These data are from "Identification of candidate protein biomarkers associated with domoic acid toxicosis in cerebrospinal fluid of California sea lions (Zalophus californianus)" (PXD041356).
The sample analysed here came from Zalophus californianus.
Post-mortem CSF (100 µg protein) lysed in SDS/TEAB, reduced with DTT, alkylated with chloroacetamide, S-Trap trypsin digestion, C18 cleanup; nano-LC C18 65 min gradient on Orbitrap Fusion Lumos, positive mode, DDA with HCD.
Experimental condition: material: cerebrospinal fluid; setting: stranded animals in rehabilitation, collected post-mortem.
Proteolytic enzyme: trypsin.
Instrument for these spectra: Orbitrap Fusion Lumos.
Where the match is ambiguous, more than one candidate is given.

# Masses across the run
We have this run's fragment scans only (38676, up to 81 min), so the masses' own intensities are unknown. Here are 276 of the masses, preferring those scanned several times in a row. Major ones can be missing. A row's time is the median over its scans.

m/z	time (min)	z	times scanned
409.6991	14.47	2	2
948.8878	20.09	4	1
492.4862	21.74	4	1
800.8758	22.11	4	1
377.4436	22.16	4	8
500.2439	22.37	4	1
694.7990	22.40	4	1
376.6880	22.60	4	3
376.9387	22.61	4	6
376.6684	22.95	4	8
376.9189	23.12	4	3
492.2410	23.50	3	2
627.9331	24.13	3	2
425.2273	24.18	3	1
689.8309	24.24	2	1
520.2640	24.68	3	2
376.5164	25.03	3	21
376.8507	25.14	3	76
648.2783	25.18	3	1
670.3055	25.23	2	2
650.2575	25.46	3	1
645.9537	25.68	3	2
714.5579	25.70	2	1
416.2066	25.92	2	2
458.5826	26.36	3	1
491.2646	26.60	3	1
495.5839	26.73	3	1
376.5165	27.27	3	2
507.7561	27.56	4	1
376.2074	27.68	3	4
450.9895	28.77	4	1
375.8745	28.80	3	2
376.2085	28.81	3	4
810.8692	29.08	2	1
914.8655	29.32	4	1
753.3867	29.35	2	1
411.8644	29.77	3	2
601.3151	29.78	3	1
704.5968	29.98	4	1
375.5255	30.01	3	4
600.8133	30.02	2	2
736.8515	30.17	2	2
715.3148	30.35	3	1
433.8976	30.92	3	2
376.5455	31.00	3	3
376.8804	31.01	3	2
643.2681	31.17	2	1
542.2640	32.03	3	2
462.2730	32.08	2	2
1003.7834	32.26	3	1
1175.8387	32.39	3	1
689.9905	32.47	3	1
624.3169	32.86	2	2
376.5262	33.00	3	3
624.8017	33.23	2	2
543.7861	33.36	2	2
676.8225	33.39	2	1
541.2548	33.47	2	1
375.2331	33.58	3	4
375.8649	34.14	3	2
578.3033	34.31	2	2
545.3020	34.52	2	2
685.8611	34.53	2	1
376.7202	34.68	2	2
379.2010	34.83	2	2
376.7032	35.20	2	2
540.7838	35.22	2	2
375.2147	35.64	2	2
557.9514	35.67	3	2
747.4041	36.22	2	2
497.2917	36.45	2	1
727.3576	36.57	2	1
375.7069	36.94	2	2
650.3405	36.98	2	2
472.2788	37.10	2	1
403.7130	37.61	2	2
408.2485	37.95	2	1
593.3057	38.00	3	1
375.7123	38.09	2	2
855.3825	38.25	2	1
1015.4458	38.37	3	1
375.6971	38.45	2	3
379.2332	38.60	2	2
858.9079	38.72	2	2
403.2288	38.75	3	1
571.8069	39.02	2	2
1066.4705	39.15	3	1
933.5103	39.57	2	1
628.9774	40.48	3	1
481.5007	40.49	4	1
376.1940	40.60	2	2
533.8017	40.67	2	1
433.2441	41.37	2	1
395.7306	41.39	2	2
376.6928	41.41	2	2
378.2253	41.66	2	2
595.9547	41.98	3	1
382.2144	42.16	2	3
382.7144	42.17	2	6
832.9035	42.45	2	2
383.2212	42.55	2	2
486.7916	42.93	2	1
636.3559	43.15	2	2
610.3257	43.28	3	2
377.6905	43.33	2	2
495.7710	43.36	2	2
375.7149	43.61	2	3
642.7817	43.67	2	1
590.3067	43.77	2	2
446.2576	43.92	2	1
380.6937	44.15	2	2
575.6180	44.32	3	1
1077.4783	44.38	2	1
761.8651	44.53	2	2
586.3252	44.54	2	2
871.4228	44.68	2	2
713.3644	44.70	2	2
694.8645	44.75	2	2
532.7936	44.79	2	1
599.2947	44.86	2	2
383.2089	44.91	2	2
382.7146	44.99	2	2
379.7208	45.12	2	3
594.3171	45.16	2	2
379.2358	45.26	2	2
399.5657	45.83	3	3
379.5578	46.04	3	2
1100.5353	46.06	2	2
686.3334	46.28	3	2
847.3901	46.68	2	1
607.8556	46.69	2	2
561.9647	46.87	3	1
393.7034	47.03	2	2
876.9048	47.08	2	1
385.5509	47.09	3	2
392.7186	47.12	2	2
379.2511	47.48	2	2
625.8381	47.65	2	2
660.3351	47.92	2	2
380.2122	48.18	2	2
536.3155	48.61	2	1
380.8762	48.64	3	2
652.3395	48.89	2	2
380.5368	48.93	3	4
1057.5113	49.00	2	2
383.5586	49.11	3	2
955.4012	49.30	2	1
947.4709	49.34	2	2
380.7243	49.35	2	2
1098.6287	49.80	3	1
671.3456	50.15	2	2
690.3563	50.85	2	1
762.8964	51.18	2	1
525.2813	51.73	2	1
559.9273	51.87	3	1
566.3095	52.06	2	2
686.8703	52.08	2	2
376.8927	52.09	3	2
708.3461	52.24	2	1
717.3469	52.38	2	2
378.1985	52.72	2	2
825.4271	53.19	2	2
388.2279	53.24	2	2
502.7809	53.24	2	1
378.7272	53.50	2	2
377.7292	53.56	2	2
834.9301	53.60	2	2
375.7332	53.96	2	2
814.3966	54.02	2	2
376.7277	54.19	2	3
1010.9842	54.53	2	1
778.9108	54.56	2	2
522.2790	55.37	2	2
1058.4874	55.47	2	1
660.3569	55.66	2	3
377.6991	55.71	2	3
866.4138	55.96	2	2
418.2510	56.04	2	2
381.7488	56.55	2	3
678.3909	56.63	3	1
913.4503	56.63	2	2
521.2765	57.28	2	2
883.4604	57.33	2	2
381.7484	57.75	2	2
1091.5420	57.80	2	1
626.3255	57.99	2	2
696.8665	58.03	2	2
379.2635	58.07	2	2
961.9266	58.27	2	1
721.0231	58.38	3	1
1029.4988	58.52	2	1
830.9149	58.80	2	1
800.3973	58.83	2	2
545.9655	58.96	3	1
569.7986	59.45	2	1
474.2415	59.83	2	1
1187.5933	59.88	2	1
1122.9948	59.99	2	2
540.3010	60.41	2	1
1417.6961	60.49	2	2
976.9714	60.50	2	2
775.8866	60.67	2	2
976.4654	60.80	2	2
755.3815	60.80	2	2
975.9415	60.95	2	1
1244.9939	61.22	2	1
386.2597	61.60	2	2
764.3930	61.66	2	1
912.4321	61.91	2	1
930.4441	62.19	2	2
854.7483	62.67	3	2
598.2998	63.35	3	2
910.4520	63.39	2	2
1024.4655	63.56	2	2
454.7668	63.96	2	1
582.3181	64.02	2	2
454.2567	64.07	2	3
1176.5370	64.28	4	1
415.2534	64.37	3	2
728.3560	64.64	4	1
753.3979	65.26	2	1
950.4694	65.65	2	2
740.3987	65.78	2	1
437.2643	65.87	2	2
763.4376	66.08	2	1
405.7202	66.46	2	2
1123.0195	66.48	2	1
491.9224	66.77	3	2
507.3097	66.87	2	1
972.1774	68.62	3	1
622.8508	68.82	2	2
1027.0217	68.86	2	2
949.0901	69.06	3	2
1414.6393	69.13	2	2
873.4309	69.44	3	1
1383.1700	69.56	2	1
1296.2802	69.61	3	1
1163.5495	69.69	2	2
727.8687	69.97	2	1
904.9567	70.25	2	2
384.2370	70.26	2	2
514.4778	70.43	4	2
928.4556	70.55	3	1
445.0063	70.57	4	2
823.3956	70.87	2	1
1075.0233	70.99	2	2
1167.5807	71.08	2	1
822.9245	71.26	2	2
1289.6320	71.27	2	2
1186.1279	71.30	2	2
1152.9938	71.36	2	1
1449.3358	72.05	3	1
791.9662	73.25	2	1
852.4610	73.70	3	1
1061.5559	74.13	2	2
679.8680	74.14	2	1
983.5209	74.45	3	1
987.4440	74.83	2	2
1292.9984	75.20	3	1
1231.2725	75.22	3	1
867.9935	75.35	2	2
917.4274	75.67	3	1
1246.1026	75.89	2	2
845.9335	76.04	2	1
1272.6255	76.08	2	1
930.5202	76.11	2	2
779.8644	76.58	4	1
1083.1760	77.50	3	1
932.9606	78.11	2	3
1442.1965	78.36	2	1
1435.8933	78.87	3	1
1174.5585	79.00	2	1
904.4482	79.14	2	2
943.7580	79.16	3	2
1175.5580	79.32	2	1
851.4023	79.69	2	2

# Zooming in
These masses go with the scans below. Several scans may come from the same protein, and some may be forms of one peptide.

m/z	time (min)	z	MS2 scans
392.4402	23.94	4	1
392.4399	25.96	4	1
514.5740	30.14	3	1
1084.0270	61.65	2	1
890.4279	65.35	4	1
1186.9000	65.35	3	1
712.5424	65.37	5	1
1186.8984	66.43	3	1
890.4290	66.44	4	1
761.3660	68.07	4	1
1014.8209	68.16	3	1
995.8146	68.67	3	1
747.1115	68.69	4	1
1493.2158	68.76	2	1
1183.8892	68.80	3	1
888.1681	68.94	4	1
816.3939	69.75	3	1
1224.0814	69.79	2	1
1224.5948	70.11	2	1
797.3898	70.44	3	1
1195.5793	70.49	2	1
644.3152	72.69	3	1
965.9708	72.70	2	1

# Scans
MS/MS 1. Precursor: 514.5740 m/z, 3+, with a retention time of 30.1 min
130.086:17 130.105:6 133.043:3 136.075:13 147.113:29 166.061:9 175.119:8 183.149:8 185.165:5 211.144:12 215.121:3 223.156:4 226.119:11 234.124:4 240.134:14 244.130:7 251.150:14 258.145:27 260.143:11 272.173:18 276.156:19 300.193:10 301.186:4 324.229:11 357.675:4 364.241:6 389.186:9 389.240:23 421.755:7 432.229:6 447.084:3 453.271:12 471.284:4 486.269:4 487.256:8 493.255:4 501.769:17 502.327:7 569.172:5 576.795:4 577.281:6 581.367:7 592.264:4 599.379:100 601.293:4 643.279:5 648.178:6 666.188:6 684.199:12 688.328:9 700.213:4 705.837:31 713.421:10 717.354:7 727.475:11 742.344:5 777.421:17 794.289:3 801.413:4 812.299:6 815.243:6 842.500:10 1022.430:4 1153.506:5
Call: MKEC[+47.9847]C[+57.0215]DKPLLEK (confidence 90%)
From: Albumin (ALB, A0A6J2DJK1)
Ion assignments:
599.379: y5
705.837: y11++
147.113: y1
258.145: y2-H2O
389.240: y3
276.156: y2
130.086: y1-NH3
501.769: y8++
453.271: PLLE internal
211.144: PL internal
324.229: PLL internal
260.143: b2
727.475: y6
842.500: y7
300.193: y5++
389.186: b3
183.149: PL-CO internal
581.367: y5-H2O
421.755: y7++
244.130: DK internal
502.327: y4
815.243: b6
364.241: y6++
569.172: KEC[+47.9847]C[+57.0215] internal
493.255: y8-NH3++
700.213: b5
133.043: imm C(cam)

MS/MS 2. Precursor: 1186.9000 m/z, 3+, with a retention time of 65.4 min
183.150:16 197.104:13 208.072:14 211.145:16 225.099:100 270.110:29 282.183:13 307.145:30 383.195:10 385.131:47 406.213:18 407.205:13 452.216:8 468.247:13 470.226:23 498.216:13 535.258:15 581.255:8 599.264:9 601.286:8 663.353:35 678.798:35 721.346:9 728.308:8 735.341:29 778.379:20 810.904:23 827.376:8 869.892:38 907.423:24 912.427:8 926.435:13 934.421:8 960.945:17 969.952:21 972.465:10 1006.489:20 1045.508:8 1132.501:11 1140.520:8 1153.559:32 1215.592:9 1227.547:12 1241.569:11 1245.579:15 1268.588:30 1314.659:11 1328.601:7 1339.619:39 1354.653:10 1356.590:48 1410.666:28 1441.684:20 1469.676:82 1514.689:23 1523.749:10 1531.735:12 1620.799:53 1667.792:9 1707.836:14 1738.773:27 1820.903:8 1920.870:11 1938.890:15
Call: SHC[+57.0215]LTEVERDELPGDLSPLAADFVEDKEVC[+57.0215]K (confidence 99%)
From: Albumin (ALB, A0A6J2DJK1)
Ion assignments:
225.099: b2
1469.676: b12
1620.799: y14
1356.590: b11
385.131: b3
1339.619: y11
869.892: b15++
663.353: y5
678.798: b11++
1153.559: y9
307.145: y2
1268.588: y10
270.110: PGD internal
735.341: b12++
1410.666: y12
1738.773: b15
907.423: y7
470.226: PGDLS internal
810.904: y14++
969.952: b17++
1441.684: a12
778.379: y6
1006.489: y8
406.213: y3
960.945: b17-H2O++
183.150: LP-CO internal
211.145: LP internal
1938.890: b17
535.258: y4
1707.836: y15
197.104: a2
468.247: PLAAD internal
926.435: b16++
498.216: b4
282.183: PLA internal
1227.547: b10
1920.870: b17-H2O
1523.749: y13
383.195: LPGD internal
1667.792: y29++
599.264: b5
827.376: b7
728.308: b6
1820.903: y16
581.255: b5-H2O
1045.508: y19++
1328.601: a11

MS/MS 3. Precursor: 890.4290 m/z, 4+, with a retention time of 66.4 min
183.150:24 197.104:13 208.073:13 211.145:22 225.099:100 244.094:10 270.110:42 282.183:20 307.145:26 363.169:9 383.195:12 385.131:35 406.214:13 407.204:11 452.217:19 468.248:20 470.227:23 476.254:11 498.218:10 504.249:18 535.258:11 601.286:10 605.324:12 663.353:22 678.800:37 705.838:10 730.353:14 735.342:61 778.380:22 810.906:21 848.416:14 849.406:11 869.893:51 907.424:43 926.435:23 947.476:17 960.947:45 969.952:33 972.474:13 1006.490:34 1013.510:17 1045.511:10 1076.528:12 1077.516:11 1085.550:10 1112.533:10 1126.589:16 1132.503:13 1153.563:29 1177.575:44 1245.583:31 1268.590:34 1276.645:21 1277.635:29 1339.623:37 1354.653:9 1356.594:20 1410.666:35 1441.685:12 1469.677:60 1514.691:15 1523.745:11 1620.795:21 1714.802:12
The same neutral mass as scan 2, in a different charge state. Shared peaks include scan 2's y9, y10, y11, y12, y13, y14, y14++ and y19++.
Call: SHC[+57.0215]LTEVERDELPGDLSPLAADFVEDKEVC[+57.0215]K (confidence 99%)
From: Albumin (ALB, A0A6J2DJK1)
Ion assignments:
225.099: b2
735.342: b12++
1469.677: b12
869.893: b15++
960.947: b17-H2O++
907.424: y7
270.110: PGD internal
1339.623: y11
678.800: b11++
1410.666: y12
385.131: b3
1268.590: y10
1006.490: y8
969.952: b17++
1153.563: y9
307.145: y2
183.150: LP-CO internal
926.435: b16++
470.227: PGDLS internal
663.353: y5
211.145: LP internal
778.380: y6
810.906: y14++
1620.795: y14
468.248: PLAAD internal
1356.594: b11
282.183: PLA internal
197.104: a2
406.214: y3
383.195: LPGD internal
1441.685: a12
1523.745: y13
535.258: y4
498.218: b4
1045.511: y19++
705.838: y12++

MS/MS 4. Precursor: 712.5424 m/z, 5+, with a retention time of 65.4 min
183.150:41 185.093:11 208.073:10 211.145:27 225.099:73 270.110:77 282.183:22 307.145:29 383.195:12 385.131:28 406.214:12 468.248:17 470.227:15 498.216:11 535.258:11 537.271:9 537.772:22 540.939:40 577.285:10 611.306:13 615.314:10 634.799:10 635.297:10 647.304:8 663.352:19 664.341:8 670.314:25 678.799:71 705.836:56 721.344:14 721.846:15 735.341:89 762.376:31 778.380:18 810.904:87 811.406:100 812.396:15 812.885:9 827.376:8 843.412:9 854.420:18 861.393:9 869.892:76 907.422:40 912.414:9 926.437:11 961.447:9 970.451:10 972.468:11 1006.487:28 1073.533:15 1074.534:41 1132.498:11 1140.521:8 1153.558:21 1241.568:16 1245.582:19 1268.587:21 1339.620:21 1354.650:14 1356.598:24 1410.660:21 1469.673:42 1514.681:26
Same neutral mass as scan 2, at another charge and at about the same time. The peaks in common include that scan's y6, y7, y8, y9, y10, y11, y12 and y14++.
Call: SHC[+57.0215]LTEVERDELPGDLSPLAADFVEDKEVC[+57.0215]K (confidence 99%)
From: Albumin (ALB, A0A6J2DJK1)
Ion assignments:
811.406: y14++ isotope
735.341: b12++
810.904: y14++
270.110: PGD internal
869.892: b15++
225.099: b2
678.799: b11++
705.836: y12++
1469.673: b12
183.150: LP-CO internal
540.939: y14+++
907.422: y7
762.376: y13++
307.145: y2
385.131: b3
1006.487: y8
211.145: LP internal
670.314: y11++
1356.598: b11
282.183: PLA internal
1153.558: y9
1339.620: y11
1268.587: y10
1410.660: y12
663.352: y5
854.420: y15++
778.380: y6
468.248: PLAAD internal
470.227: PGDLS internal
406.214: y3
383.195: LPGD internal
926.437: b16++
498.216: b4
185.093: SP internal
535.258: y4
615.314: PLAADF internal
635.297: y10++ isotope
577.285: y9++
634.799: y10++
827.376: b7

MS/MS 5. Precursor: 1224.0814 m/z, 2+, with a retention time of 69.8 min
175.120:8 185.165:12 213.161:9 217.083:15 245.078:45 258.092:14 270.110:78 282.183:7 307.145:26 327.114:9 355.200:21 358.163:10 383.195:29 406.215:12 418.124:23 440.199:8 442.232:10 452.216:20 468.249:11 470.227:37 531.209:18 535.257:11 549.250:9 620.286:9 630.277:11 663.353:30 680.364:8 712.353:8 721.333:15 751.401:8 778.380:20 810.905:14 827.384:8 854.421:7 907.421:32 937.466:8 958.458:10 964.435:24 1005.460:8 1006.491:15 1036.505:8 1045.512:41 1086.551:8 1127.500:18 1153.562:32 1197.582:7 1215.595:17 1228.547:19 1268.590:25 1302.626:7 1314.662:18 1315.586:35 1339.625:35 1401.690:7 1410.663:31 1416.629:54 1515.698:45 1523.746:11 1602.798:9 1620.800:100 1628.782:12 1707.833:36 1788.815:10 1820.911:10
Relative to scan 4, the neutral mass is about 1111.53 Da lighter. Shared peaks include scan 4's y7, y8, y9, y10, y11, y12, y14++ and y15++. Moved by the same mass: scan 4's b11 to 245.078 (b2 here).
Call: DELPGDLSPLAADFVEDKEVC[+57.0215]K (confidence 90%)
From: Albumin (ALB, A0A6J2DJK1)
Ion assignments:
1620.800: y14
270.110: PGD internal
245.078: b2
1045.512: y19++
470.227: PGDLS internal
1707.833: y15
1339.625: y11
1153.562: y9
907.421: y7
1410.663: y12
663.353: y5
383.195: LPGD internal
307.145: y2
1268.590: y10
778.380: y6
1006.491: y8
217.083: a2
810.905: y14++
406.215: y3
535.257: y4
1523.746: y13
468.249: PLAAD internal
1820.911: y16
358.163: b3
1602.798: y14-H2O
1036.505: y19-H2O++
827.384: b8
854.421: y15++
282.183: PLA internal
Likely interfering peptide: LVTSPC[+57.0215]C[+57.0215]IVTSTYGWTANMER (2+), giving y1 175.120, b2 213.161, y4 549.250, y5 620.286, y6 721.333, y8 964.435, y9 1127.500, y10 1228.547, y11 1315.586, y12 1416.629, y13 1515.698, y14 1628.782, y15 1788.815

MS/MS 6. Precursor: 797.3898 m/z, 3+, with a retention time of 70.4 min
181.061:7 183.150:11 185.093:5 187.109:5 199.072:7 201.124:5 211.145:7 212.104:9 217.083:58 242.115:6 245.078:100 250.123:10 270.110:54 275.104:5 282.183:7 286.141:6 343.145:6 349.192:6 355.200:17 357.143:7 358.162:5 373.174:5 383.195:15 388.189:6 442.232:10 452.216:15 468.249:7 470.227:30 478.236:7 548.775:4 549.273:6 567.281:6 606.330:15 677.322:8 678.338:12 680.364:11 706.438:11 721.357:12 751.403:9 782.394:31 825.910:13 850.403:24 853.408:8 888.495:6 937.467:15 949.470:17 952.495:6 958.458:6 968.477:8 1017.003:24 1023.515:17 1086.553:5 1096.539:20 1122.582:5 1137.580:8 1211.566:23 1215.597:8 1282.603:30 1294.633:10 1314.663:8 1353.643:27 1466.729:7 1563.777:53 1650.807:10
Relative to scan 5, the neutral mass is about 57.00 Da lighter. Shared peaks include that scan's b2 and b3. Moved by the same mass: that scan's y7 to 850.403, y8 to 949.470, y9 to 1096.539, y10 to 1211.566, y11 to 1282.603.
Call: DELPGDLSPLAADFVEDKEVCK (confidence 99%)
From: Albumin (ALB, A0A6J2DJK1)
Ion assignments:
245.078: b2
217.083: a2
270.110: PGD internal
1563.777: y14
782.394: y14++
470.227: PGDLS internal
1282.603: y11
1353.643: y12
850.403: y7
1017.003: y19++
1211.566: y10
1096.539: y9
949.470: y8
383.195: LPGD internal
606.330: y5
825.910: y15++
721.357: y6
678.338: y19+++
183.150: LP-CO internal
1650.807: y15
250.123: y2
1294.633: b13
968.477: y18++
677.322: y12++
468.249: PLAAD internal
282.183: PLA internal
211.145: LP internal
1466.729: y13
478.236: y4
567.281: PGDLSP internal
349.192: y3
286.141: GDL internal
373.174: EDK internal
185.093: SP internal
358.162: b3
201.124: LS internal
548.775: y9++

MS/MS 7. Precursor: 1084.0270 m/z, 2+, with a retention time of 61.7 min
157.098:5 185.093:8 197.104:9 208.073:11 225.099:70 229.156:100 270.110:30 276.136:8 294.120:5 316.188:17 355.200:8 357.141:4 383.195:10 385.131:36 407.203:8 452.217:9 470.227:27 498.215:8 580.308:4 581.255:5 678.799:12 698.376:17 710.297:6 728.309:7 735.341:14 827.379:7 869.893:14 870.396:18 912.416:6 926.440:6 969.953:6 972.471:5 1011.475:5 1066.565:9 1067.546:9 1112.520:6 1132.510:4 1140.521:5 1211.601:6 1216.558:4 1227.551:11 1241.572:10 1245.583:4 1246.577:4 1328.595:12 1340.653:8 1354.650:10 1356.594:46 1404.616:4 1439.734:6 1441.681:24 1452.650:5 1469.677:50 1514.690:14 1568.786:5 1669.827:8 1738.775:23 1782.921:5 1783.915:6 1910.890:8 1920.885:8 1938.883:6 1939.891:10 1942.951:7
Compared with scan 4, this peptide measures about 1391.64 Da lighter. Recurring here: that scan's b4, b7, b11, b11++, b12, b12++, b15++ and b16++.
Call: SHC[+57.0215]LTEVERDELPGDLSPL (confidence 99%)
From: Albumin (ALB, A0A6J2DJK1)
Ion assignments:
229.156: y2
225.099: b2
1469.677: b12
1356.594: b11
385.131: b3
270.110: PGD internal
470.227: PGDLS internal
1441.681: a12
1738.775: b15
870.396: b15++ isotope
698.376: y7
316.188: y3
735.341: b12++
869.893: b15++
1328.595: a11
678.799: b11++
1227.551: b10
1939.891: b17 isotope
383.195: LPGD internal
197.104: a2
1669.827: y15
1910.890: a17
185.093: SP internal
498.215: b4
1920.885: b17-H2O
827.379: b7
728.309: b6
1942.951: y17
710.297: b6-H2O
1938.883: b17
1783.915: y16 isotope
1439.734: y13
969.953: b17++
1112.520: b9
926.440: b16++
1452.650: b12-NH3
1568.786: y14
1782.921: y16
157.098: SP-CO internal
581.255: b5-H2O

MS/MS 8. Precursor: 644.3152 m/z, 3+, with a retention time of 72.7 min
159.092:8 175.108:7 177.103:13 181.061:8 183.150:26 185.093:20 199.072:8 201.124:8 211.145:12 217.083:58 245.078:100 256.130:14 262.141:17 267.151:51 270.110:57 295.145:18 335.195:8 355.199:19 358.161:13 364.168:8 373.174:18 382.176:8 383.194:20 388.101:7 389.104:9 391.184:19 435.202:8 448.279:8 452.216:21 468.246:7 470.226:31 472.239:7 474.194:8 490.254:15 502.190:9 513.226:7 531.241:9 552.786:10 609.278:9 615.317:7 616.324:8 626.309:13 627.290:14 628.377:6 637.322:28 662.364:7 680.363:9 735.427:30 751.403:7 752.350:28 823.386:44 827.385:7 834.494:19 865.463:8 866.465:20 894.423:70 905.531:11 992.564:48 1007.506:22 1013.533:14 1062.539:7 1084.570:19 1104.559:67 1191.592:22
Against scan 6, this peptide measures about 459.22 Da lighter. Recurring here: that scan's b2 and b3. Moved by the same mass: scan 6's y6 to 262.141 (y2 here), y7 to 391.184 (y3 here), y8 to 490.254 (y4 here), y9 to 637.322 (y5 here), y10 to 752.350 (y6 here).
Call: DELPGDLSPLAADFVEDK (confidence 99%)
From: Albumin (ALB, A0A6J2DJK1)
Ion assignments:
245.078: b2
894.423: y8
1104.559: y10
217.083: a2
270.110: PGD internal
823.386: y7
470.226: PGDLS internal
752.350: y6
637.322: y5
183.150: LP-CO internal
1007.506: y9
1191.592: y11
383.194: LPGD internal
185.093: SP internal
391.184: y3
373.174: y3-H2O
262.141: y2
490.254: y4
358.161: b3
211.145: LP internal
552.786: y10++
201.124: LS internal
472.239: y4-H2O
827.385: b8
615.317: PLAADF internal
468.246: PLAAD internal
Likely interfering peptide: FFSAVSTVLTSK (2+), giving b2 295.145, y3 335.195, b3 382.176, y4 448.279, y7 735.427, y8 834.494, y9 905.531, y10 992.564

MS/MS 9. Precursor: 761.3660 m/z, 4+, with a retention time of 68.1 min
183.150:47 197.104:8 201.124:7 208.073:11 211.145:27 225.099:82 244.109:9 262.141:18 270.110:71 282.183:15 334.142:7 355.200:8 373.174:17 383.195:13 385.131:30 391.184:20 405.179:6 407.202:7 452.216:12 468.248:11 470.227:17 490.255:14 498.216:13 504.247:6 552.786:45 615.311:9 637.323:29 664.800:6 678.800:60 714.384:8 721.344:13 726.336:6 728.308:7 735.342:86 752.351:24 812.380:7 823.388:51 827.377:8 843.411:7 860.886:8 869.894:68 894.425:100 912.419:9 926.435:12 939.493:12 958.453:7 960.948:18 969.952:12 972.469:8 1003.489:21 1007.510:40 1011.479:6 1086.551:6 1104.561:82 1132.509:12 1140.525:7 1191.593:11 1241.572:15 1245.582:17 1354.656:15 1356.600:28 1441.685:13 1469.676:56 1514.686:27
Compared with scan 4, this peptide measures about 516.24 Da lighter. Shared peaks include that scan's b4, b7, b11, b11++, b12, b12++, b15++ and b16++. Moved by the same mass: that scan's y6 to 262.141 (y2 here), y7 to 391.184 (y3 here), y8 to 490.255 (y4 here), y9 to 637.323 (y5 here), y10 to 752.351 (y6 here).
Call: SHC[+57.0215]LTEVERDELPGDLSPLAADFVEDK (confidence 99%)
From: Albumin (ALB, A0A6J2DJK1)
Ion assignments:
894.425: y8
735.342: b12++
225.099: b2
1104.561: y10
270.110: PGD internal
869.894: b15++
678.800: b11++
1469.676: b12
823.388: y7
183.150: LP-CO internal
552.786: y10++
1007.510: y9
385.131: b3
637.323: y5
1356.600: b11
211.145: LP internal
752.351: y6
391.184: y3
262.141: y2
960.948: b17-H2O++
470.227: PGDLS internal
373.174: y3-H2O
282.183: PLA internal
490.255: y4
1441.685: a12
383.195: LPGD internal
498.216: b4
926.435: b16++
969.952: b17++
468.248: PLAAD internal
1191.593: y11
827.377: b7
197.104: a2
860.886: b15-H2O++
728.308: b6
812.380: b14++
201.124: LS internal
334.142: ADF internal
726.336: b12-H2O++
405.179: AADF internal
1086.551: y10-H2O

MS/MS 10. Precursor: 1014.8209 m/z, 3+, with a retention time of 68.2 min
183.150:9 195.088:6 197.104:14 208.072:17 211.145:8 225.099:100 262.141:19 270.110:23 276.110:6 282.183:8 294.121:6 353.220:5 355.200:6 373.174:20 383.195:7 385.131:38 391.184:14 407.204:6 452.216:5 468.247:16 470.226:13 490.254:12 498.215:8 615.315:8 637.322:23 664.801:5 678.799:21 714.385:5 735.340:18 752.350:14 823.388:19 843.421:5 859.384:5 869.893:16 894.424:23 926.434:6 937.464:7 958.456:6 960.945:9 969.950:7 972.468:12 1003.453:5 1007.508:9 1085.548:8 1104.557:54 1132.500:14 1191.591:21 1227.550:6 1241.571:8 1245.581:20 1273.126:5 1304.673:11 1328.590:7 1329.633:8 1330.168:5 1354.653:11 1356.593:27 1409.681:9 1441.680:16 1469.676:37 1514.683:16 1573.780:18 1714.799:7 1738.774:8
The same neutral mass as scan 9, in a different charge state and at about the same time. Shared peaks include scan 9's y4, y5, y6, y7, y8, y9, y10 and y11.
Call: SHC[+57.0215]LTEVERDELPGDLSPLAADFVEDK (confidence 99%)
From: Albumin (ALB, A0A6J2DJK1)
Ion assignments:
225.099: b2
1104.557: y10
385.131: b3
1469.676: b12
1356.593: b11
270.110: PGD internal
894.424: y8
637.322: y5
678.799: b11++
1191.591: y11
373.174: y3-H2O
262.141: y2
823.388: y7
735.340: b12++
1573.780: y15
1441.680: a12
468.247: PLAAD internal
869.893: b15++
197.104: a2
752.350: y6
391.184: y3
470.226: PGDLS internal
490.254: y4
1304.673: y12
183.150: LP-CO internal
1007.508: y9
1409.681: y25++
960.945: b17-H2O++
498.215: b4
615.315: PLAADF internal
282.183: PLA internal
211.145: LP internal
1738.774: b15
383.195: LPGD internal
1328.590: a11
969.950: b17++
1227.550: b10
926.434: b16++
353.220: PLAA internal
1273.126: y23++

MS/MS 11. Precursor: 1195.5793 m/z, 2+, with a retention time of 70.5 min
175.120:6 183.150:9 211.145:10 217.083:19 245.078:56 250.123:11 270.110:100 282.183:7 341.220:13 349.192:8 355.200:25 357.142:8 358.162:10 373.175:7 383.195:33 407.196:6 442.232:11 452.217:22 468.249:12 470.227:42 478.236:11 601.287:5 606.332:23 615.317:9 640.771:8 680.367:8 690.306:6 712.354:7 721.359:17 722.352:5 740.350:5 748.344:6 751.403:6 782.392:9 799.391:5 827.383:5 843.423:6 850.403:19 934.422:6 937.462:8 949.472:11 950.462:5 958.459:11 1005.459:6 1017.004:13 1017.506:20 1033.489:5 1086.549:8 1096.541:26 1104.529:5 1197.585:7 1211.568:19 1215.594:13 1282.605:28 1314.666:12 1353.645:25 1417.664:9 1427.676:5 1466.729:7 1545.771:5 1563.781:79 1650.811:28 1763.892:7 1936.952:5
The same neutral mass as scan 6, at another charge and at about the same time. Recurring here: that scan's y10, y11, y12, y13, y14, y14++, y15 and y19++.
Call: DELPGDLSPLAADFVEDKEVCK (confidence 99%)
From: Albumin (ALB, A0A6J2DJK1)
Ion assignments:
270.110: PGD internal
1563.781: y14
245.078: b2
470.227: PGDLS internal
383.195: LPGD internal
1282.605: y11
1650.811: y15
1096.541: y9
1353.645: y12
606.332: y5
1017.506: y19++ isotope
1211.568: y10
217.083: a2
850.403: y7
721.359: y6
1017.004: y19++
468.249: PLAAD internal
949.472: y8
478.236: y4
250.123: y2
358.162: b3
211.145: LP internal
615.317: PLAADF internal
782.392: y14++
183.150: LP-CO internal
349.192: y3
282.183: PLA internal
1466.729: y13
712.354: a7
1763.892: y16
373.175: EDK internal
827.383: b8
1545.771: y14-H2O
799.391: a8
740.350: b7

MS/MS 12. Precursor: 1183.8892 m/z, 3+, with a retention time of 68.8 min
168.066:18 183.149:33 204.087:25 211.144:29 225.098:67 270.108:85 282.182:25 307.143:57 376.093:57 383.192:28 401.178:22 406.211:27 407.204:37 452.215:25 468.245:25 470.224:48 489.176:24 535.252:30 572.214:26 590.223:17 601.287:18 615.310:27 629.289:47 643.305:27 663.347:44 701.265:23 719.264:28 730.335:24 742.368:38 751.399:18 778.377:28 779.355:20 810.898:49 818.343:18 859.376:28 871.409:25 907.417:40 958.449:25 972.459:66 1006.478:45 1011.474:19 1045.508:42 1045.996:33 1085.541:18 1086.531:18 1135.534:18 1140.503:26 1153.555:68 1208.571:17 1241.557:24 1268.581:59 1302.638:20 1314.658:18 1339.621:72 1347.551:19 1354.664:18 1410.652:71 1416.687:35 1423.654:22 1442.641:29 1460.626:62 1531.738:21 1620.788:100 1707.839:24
Compared with scan 4, the neutral mass is about 9.03 Da lighter. Shared peaks include that scan's y6, y7, y8, y9, y10, y11, y12 and y14++. Moved by the same mass: scan 4's b3 to 376.093, b4 to 489.176, b7 to 818.343, b11 to 1347.551, b12 to 1460.626.
Call: SHC[+47.9847]LTEVERDELPGDLSPLAADFVEDKEVC[+57.0215]K (confidence 90%)
From: Albumin (ALB, A0A6J2DJK1)
Ion assignments:
1620.788: y14
270.108: PGD internal
1339.621: y11
1410.652: y12
1153.555: y9
225.098: b2
1460.626: b12
1268.581: y10
376.093: b3
307.143: y2
810.898: y14++
470.224: PGDLS internal
1006.478: y8
663.347: y5
1045.508: y19++
907.417: y7
183.149: LP-CO internal
535.252: y4
211.144: LP internal
719.264: b6
383.192: LPGD internal
778.377: y6
406.211: y3
615.310: PLAADF internal
572.214: b5-H2O
282.182: PLA internal
468.245: PLAAD internal
489.176: b4
1707.839: y15
401.178: ERD internal
1347.551: b11
818.343: b7
1135.534: y9-H2O
590.223: b5

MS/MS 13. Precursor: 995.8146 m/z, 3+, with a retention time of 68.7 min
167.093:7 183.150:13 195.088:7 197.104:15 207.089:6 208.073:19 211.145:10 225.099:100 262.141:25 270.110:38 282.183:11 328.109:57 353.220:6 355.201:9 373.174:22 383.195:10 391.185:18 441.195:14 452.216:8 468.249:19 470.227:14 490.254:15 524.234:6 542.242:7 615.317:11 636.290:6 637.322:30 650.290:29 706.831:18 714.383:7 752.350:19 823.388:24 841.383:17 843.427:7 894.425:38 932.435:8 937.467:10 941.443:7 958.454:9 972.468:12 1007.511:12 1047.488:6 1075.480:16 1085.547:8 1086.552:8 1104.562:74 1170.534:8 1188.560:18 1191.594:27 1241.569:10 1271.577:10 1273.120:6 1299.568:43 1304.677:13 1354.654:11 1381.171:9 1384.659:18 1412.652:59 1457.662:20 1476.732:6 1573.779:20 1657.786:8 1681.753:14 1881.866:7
Compared with scan 9, the neutral mass is about 57.01 Da lighter. The peaks in common include scan 9's y4, y5, y6, y7, y8, y9, y10 and y11. Shifted by that mass, divided by the ion's charge: scan 9's b3 to 328.109, b4 to 441.195, b11 to 1299.568, b11++ to 650.290, b12 to 1412.652.
Call: SHCLTEVERDELPGDLSPLAADFVEDK (confidence 99%)
From: Albumin (ALB, A0A6J2DJK1)
Ion assignments:
225.099: b2
1104.562: y10
1412.652: b12
328.109: b3
1299.568: b11
894.425: y8
270.110: PGD internal
637.322: y5
650.290: b11++
1191.594: y11
262.141: y2
823.388: y7
373.174: y3-H2O
1573.779: y15
752.350: y6
468.249: PLAAD internal
391.185: y3
706.831: b12++
1384.659: a12
841.383: b15++
490.254: y4
197.104: a2
1681.753: b15
441.195: b4
470.227: PGDLS internal
1304.677: y12
183.150: LP-CO internal
1007.511: y9
282.183: PLA internal
615.317: PLAADF internal
211.145: LP internal
1271.577: a11
383.195: LPGD internal
1381.171: y25++
1170.534: b10
932.435: b17-H2O++
1086.552: y10-H2O
941.443: b17++
1881.866: b17
542.242: b5
1476.732: y14
524.234: b5-H2O
207.089: b2-H2O
1273.120: y23++
353.220: PLAA internal

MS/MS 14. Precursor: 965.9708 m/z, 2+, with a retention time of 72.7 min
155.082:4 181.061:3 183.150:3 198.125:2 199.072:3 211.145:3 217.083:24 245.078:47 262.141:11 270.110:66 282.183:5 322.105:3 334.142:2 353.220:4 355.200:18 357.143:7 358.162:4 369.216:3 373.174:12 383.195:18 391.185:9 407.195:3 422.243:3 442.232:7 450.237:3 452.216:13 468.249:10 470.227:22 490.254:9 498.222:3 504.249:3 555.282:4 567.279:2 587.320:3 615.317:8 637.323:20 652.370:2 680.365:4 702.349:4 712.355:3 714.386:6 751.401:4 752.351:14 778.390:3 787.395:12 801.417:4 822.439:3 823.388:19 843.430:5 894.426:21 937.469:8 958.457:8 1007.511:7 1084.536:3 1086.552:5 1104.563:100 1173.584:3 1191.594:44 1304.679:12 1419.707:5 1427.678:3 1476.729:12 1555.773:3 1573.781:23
Same neutral mass as scan 8, at another charge and at about the same time. Shared peaks include that scan's y4, y5, y6, y7, y8, y9, y10 and y11.
Call: DELPGDLSPLAADFVEDK (confidence 99%)
From: Albumin (ALB, A0A6J2DJK1)
Ion assignments:
1104.563: y10
270.110: PGD internal
245.078: b2
1191.594: y11
217.083: a2
1573.781: y15
470.227: PGDLS internal
894.426: y8
637.323: y5
823.388: y7
383.195: LPGD internal
752.351: y6
787.395: y15++
1304.679: y12
373.174: y3-H2O
1476.729: y14
262.141: y2
468.249: PLAAD internal
490.254: y4
391.185: y3
615.317: PLAADF internal
1007.511: y9
1086.552: y10-H2O
1419.707: y13
282.183: PLA internal
358.162: b3
353.220: PLAA internal
155.082: PG internal
211.145: LP internal
183.150: LP-CO internal
778.390: y15-H2O++
1173.584: y11-H2O
1555.773: y15-H2O
369.216: SPLA internal
567.279: PGDLSP internal
334.142: ADF internal

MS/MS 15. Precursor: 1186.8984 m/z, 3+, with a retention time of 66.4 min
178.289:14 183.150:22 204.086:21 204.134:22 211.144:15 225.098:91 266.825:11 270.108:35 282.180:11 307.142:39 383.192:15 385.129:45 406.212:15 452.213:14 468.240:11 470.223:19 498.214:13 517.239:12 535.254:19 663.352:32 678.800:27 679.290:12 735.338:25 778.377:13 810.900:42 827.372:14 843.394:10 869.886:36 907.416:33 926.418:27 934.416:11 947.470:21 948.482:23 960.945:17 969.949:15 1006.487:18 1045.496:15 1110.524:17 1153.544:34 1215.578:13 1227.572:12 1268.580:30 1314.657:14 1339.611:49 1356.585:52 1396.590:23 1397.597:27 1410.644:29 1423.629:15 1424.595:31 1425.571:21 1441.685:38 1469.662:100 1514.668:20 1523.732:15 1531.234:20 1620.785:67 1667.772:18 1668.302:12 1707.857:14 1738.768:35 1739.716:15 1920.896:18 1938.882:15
The same neutral mass as scan 4, in a different charge state. Recurring here: that scan's y6, y7, y8, y9, y10, y11, y12 and y14++.
Call: SHC[+57.0215]LTEVERDELPGDLSPLAADFVEDKEVC[+57.0215]K (confidence 99%)
From: Albumin (ALB, A0A6J2DJK1)
Ion assignments:
1469.662: b12
225.098: b2
1620.785: y14
1356.585: b11
1339.611: y11
385.129: b3
810.900: y14++
307.142: y2
869.886: b15++
270.108: PGD internal
1738.768: b15
1153.544: y9
907.416: y7
663.352: y5
1268.580: y10
1410.644: y12
926.418: b16++
678.800: b11++
735.338: b12++
183.150: LP-CO internal
1531.234: y27++
535.254: y4
470.223: PGDLS internal
1006.487: y8
1667.772: y29++
1920.896: b17-H2O
1110.524: b20++
960.945: b17-H2O++
1523.732: y13
1045.496: y19++
1938.882: b17
406.212: y3
383.192: LPGD internal
969.949: b17++
211.144: LP internal
827.372: b7
498.214: b4
1215.578: y22-NH3++
778.377: y6
517.239: y4-H2O
282.180: PLA internal

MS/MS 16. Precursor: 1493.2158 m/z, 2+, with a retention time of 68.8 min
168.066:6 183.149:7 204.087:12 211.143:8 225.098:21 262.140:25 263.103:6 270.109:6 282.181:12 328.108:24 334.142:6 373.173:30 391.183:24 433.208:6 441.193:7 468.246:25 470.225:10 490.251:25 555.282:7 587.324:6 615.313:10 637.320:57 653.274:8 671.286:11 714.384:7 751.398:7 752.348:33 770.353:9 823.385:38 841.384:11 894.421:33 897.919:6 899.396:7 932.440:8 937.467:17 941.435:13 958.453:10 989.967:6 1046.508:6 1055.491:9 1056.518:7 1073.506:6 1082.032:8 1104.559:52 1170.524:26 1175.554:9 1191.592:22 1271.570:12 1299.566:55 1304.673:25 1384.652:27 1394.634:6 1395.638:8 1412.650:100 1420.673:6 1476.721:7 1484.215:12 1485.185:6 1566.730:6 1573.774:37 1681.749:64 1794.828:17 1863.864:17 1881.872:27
The same neutral mass as scan 13, at another charge and at about the same time. Shared peaks include scan 13's y6, y7, y8, y10, y11, y12, y14 and y15.
Call: SHCLTEVERDELPGDLSPLAADFVEDK (confidence 99%)
From: Albumin (ALB, A0A6J2DJK1)
Ion assignments:
1412.650: b12
1681.749: b15
637.320: y5
1299.566: b11
1104.559: y10
823.385: y7
1573.774: y15
894.421: y8
752.348: y6
373.173: y3-H2O
1881.872: b17
1384.652: a12
1170.524: b10
490.251: y4
468.246: PLAAD internal
262.140: y2
1304.673: y12
328.108: b3
391.183: y3
1191.592: y11
225.098: b2
1863.864: b17-H2O
1794.828: b16
941.435: b17++
1271.570: a11
282.181: PLA internal
1484.215: p-H2O++
671.286: b6
841.384: b15++
470.225: PGDLS internal
615.313: PLAADF internal
770.353: b7
1055.491: b9
211.143: LP internal
932.440: b17-H2O++
1395.638: b12-NH3
1082.032: b20++
653.274: b6-H2O
899.396: b8
1476.721: y14
441.193: b4
183.149: LP-CO internal
270.109: PGD internal
1046.508: b19++
433.208: ADFV internal
1073.506: b20-NH3++
1566.730: b14
897.919: b16++
334.142: ADF internal
263.103: DF internal
989.967: b18++
1394.634: b12-H2O

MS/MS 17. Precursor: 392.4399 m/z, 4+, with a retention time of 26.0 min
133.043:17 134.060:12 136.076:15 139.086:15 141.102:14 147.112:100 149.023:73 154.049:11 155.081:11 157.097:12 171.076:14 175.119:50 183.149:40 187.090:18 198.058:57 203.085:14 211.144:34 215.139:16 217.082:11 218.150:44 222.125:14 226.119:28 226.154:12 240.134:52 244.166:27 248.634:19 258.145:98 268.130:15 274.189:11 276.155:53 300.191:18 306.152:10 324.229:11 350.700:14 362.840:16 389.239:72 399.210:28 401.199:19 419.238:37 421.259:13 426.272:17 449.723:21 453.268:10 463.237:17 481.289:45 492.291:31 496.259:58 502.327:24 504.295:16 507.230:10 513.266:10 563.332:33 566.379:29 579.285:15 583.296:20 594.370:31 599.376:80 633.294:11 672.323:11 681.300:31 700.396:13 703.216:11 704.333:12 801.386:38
Against scan 1, the neutral mass is about 25.03 Da heavier. Recurring here: that scan's y1, y2, y3, y4, y5 and y5++.
Call: M[+15.9949]KEC[+57.0215]C[+57.0215]DKPLLEK (confidence 90%)
From: Albumin (ALB, A0A6J2DJK1)
Ion assignments:
147.112: y1
258.145: y2-H2O
599.376: y5
389.239: y3
276.155: y2
502.327: y4
300.191: y5++
133.043: imm C(cam)
324.229: PLL internal
453.268: PLLE internal
Likely interfering peptide: RPGIGLSPSHR (3+), giving y1 175.119, y3 399.210, b5 481.289, y4 496.259, y5 583.296, b6 594.370

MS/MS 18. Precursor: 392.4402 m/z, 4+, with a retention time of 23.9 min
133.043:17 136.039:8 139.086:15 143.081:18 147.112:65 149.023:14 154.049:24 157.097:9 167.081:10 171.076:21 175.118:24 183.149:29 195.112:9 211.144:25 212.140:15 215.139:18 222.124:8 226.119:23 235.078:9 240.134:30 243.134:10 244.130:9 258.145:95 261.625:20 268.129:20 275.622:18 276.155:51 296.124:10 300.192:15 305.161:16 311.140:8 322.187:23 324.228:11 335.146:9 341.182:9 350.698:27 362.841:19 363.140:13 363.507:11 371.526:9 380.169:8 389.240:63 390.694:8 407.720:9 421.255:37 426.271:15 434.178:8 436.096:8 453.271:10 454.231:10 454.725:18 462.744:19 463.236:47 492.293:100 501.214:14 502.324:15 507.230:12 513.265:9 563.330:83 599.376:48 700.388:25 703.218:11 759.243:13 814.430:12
The same precursor as scan 17, but 2 min earlier. Shared peaks include scan 17's y1, y2, y3, y4, y5 and y5++.
Call: M[+15.9949]KEC[+57.0215]C[+57.0215]DKPLLEK (confidence 90%)
From: Albumin (ALB, A0A6J2DJK1)
Ion assignments:
258.145: y2-H2O
147.112: y1
389.240: y3
276.155: y2
599.376: y5
133.043: imm C(cam)
212.140: b2-CH4SO
502.324: y4
300.192: y5++
501.214: b4-CH4SO
324.228: PLL internal
453.271: PLLE internal
341.182: b3-CH4SO
436.096: C[+57.0215]C[+57.0215]D internal
Likely interfering peptide: SM[+15.9949]QNHAAVFR (3+), giving y1 175.118, y2 322.187, y3 421.255, y4 492.293, y5 563.330, y6 700.388, y7 814.430

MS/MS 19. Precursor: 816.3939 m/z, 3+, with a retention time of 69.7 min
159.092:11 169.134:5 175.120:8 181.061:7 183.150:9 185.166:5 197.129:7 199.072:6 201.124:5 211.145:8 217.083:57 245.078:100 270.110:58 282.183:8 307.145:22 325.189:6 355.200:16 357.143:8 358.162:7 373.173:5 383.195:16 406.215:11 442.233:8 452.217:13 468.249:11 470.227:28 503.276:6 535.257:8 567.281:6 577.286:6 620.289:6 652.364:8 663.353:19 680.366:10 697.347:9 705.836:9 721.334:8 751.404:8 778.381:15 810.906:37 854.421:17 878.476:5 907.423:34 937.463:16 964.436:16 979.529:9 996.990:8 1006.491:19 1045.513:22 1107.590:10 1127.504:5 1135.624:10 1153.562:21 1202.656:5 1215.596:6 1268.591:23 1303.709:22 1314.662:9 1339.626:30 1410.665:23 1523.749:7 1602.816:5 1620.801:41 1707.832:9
Same neutral mass as scan 5, at another charge and at about the same time. The peaks in common include scan 5's y11, y12, y13, y14, y14++, y15, y15++ and y19++.
Call: DELPGDLSPLAADFVEDKEVC[+57.0215]K (confidence 99%)
From: Albumin (ALB, A0A6J2DJK1)
Ion assignments:
245.078: b2
270.110: PGD internal
217.083: a2
1620.801: y14
810.906: y14++
907.423: y7
1339.626: y11
470.227: PGDLS internal
1410.665: y12
1268.591: y10
1045.513: y19++
307.145: y2
1153.562: y9
1006.491: y8
663.353: y5
854.421: y15++
383.195: LPGD internal
778.381: y6
406.215: y3
468.249: PLAAD internal
697.347: y19+++
183.150: LP-CO internal
1707.832: y15
705.836: y12++
211.145: LP internal
282.183: PLA internal
535.257: y4
996.990: y18++
1523.749: y13
358.162: b3
567.281: PGDLSP internal
577.286: y9++
373.173: EDK internal
201.124: LS internal

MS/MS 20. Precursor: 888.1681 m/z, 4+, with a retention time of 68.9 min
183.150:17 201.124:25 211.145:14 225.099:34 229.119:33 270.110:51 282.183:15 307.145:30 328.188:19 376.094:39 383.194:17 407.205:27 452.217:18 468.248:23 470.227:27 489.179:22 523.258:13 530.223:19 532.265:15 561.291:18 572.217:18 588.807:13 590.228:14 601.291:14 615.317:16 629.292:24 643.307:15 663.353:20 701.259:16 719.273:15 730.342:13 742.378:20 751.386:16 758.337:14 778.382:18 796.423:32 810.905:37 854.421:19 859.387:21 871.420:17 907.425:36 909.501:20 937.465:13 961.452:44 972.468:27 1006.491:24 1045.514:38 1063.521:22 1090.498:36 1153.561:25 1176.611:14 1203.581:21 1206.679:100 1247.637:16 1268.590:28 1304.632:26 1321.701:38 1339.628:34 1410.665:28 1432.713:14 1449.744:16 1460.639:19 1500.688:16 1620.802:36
The same neutral mass as scan 12, at another charge and at about the same time. The peaks in common include that scan's y8, y9, y10, y11, y12, y14, y14++ and y19++.
Call: SHC[+47.9847]LTEVERDELPGDLSPLAADFVEDKEVC[+57.0215]K (confidence 90%)
From: Albumin (ALB, A0A6J2DJK1)
Ion assignments:
270.110: PGD internal
376.094: b3
1045.514: y19++
810.905: y14++
907.425: y7
1620.802: y14
225.099: b2
1339.628: y11
307.145: y2
1268.590: y10
1410.665: y12
470.227: PGDLS internal
1153.561: y9
1006.491: y8
468.248: PLAAD internal
489.179: b4
663.353: y5
530.223: ERDE internal
1460.639: b12
854.421: y15++
572.217: b5-H2O
778.382: y6
383.194: LPGD internal
615.317: PLAADF internal
701.259: b6-H2O
719.273: b6
282.183: PLA internal
590.228: b5

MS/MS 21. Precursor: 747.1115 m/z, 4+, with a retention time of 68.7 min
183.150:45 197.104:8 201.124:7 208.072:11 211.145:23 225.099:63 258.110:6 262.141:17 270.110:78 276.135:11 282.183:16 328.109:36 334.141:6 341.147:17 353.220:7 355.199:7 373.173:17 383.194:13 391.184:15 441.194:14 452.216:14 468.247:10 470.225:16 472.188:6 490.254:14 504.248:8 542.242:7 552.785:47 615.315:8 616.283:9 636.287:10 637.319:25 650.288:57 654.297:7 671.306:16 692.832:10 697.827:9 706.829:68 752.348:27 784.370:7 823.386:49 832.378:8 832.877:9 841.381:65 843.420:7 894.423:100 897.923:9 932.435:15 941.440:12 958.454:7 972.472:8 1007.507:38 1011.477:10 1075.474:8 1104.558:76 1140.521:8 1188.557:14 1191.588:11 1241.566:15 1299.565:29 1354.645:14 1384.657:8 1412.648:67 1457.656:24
Same neutral mass as scan 16, in a different charge state and at about the same time. Shared peaks include scan 16's y3, y4, y5, y6, y7, y8, y10 and y11.
Call: SHCLTEVERDELPGDLSPLAADFVEDK (confidence 99%)
From: Albumin (ALB, A0A6J2DJK1)
Ion assignments:
894.423: y8
270.110: PGD internal
1104.558: y10
706.829: b12++
1412.648: b12
841.381: b15++
225.099: b2
650.288: b11++
823.386: y7
552.785: y10++
183.150: LP-CO internal
1007.507: y9
328.109: b3
1299.565: b11
752.348: y6
637.319: y5
211.145: LP internal
262.141: y2
373.173: y3-H2O
470.225: PGDLS internal
282.183: PLA internal
932.435: b17-H2O++
391.184: y3
490.254: y4
441.194: b4
383.194: LPGD internal
941.440: b17++
1191.588: y11
468.247: PLAAD internal
697.827: b12-H2O++
832.877: b15-H2O++ isotope
897.923: b16++
615.315: PLAADF internal
197.104: a2
832.378: b15-H2O++
1384.657: a12
201.124: LS internal
542.242: b5
353.220: PLAA internal
258.110: AAD internal
334.141: ADF internal

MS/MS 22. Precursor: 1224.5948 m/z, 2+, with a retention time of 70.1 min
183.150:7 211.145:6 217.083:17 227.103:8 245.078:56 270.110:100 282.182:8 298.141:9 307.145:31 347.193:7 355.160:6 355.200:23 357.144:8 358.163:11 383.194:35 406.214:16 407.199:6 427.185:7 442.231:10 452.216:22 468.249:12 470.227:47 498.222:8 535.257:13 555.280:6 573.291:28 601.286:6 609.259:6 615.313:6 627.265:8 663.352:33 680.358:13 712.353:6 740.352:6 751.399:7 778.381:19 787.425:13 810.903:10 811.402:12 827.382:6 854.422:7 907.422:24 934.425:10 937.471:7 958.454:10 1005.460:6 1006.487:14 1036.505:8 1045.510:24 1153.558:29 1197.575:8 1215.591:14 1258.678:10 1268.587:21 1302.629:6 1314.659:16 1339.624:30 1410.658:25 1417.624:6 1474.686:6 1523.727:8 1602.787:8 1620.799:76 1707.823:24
Call: DELPGDLSPLAADFVEDKEVC[+57.0215]K as its M+1 isotope (confidence 99%)
From: Albumin (ALB, A0A6J2DJK1)
Ion assignments:
270.110: PGD internal
1620.799: y14
245.078: b2
470.227: PGDLS internal
383.194: LPGD internal
663.352: y5
307.145: y2
1339.624: y11
1153.558: y9
1410.658: y12
907.422: y7
1707.823: y15
1045.510: y19++
1268.587: y10
778.381: y6
217.083: a2
406.214: y3
1006.487: y8
535.257: y4
811.402: y14++ isotope
468.249: PLAAD internal
358.163: b3
810.903: y14++
627.265: b6
1602.787: y14-H2O
282.182: PLA internal
1036.505: y19-H2O++
183.150: LP-CO internal
854.422: y15++
211.145: LP internal
712.353: a7
827.382: b8
740.352: b7
609.259: b6-H2O
615.313: PLAADF internal

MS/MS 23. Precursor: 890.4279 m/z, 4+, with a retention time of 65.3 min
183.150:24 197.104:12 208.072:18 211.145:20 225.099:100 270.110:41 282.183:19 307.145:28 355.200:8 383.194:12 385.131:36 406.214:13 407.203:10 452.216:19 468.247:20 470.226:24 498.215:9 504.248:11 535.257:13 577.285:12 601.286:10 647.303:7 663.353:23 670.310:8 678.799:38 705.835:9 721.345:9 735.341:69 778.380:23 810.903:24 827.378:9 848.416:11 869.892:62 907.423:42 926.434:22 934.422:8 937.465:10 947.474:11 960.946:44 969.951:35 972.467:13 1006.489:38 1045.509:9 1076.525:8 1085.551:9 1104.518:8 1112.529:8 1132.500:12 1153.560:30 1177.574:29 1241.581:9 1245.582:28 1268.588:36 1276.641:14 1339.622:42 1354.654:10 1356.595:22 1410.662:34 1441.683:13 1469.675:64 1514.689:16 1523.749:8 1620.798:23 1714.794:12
Same neutral mass as scan 2, in a different charge state and at about the same time. Shared peaks include scan 2's y9, y10, y11, y12, y13, y14, y14++ and y19++.
Call: SHC[+57.0215]LTEVERDELPGDLSPLAADFVEDKEVC[+57.0215]K (confidence 99%)
From: Albumin (ALB, A0A6J2DJK1)
Ion assignments:
225.099: b2
735.341: b12++
1469.675: b12
869.892: b15++
960.946: b17-H2O++
907.423: y7
1339.622: y11
270.110: PGD internal
678.799: b11++
1006.489: y8
385.131: b3
1268.588: y10
969.951: b17++
1410.662: y12
1153.560: y9
307.145: y2
810.903: y14++
470.226: PGDLS internal
183.150: LP-CO internal
1620.798: y14
778.380: y6
663.353: y5
1356.595: b11
926.434: b16++
468.247: PLAAD internal
211.145: LP internal
282.183: PLA internal
535.257: y4
1441.683: a12
406.214: y3
577.285: y9++
197.104: a2
383.194: LPGD internal
1045.509: y19++
498.215: b4
827.378: b7
705.835: y12++
1112.529: b9
670.310: y11++
1523.749: y13

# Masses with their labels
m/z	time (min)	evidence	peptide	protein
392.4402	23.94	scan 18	M[+15.9949]KEC[+57.0215]C[+57.0215]DKPLLEK	ALB
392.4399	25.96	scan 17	M[+15.9949]KEC[+57.0215]C[+57.0215]DKPLLEK	ALB
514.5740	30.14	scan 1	MKEC[+47.9847]C[+57.0215]DKPLLEK	ALB
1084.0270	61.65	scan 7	SHC[+57.0215]LTEVERDELPGDLSPL	ALB
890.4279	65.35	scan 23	SHC[+57.0215]LTEVERDELPGDLSPLAADFVEDKEVC[+57.0215]K	ALB
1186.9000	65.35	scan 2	SHC[+57.0215]LTEVERDELPGDLSPLAADFVEDKEVC[+57.0215]K	ALB
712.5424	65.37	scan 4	SHC[+57.0215]LTEVERDELPGDLSPLAADFVEDKEVC[+57.0215]K	ALB
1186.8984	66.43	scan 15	SHC[+57.0215]LTEVERDELPGDLSPLAADFVEDKEVC[+57.0215]K	ALB
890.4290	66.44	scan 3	SHC[+57.0215]LTEVERDELPGDLSPLAADFVEDKEVC[+57.0215]K	ALB
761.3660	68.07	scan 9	SHC[+57.0215]LTEVERDELPGDLSPLAADFVEDK	ALB
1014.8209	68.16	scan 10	SHC[+57.0215]LTEVERDELPGDLSPLAADFVEDK	ALB
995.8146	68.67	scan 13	SHCLTEVERDELPGDLSPLAADFVEDK	ALB
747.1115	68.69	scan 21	SHCLTEVERDELPGDLSPLAADFVEDK	ALB
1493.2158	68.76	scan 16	SHCLTEVERDELPGDLSPLAADFVEDK	ALB
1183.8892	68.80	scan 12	SHC[+47.9847]LTEVERDELPGDLSPLAADFVEDKEVC[+57.0215]K	ALB
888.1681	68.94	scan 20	SHC[+47.9847]LTEVERDELPGDLSPLAADFVEDKEVC[+57.0215]K	ALB
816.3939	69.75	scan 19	DELPGDLSPLAADFVEDKEVC[+57.0215]K	ALB
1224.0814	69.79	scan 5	DELPGDLSPLAADFVEDKEVC[+57.0215]K	ALB
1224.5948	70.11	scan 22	DELPGDLSPLAADFVEDKEVC[+57.0215]K as its M+1 isotope	ALB
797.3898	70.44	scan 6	DELPGDLSPLAADFVEDKEVCK	ALB
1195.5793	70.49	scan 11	DELPGDLSPLAADFVEDKEVCK	ALB
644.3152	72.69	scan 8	DELPGDLSPLAADFVEDK	ALB
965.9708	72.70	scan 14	DELPGDLSPLAADFVEDK	ALB

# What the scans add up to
- Scans 1, 2, 3, 4, 5, 6, 7, 8, 9, 10, 11, 12, 13, 14, 15, 16, 17, 18, 19, 20, 21, 22 and 23: 6 peptides of Albumin (ALB, A0A6J2DJK1). These scans cover residues 299-341 of its 608 residues.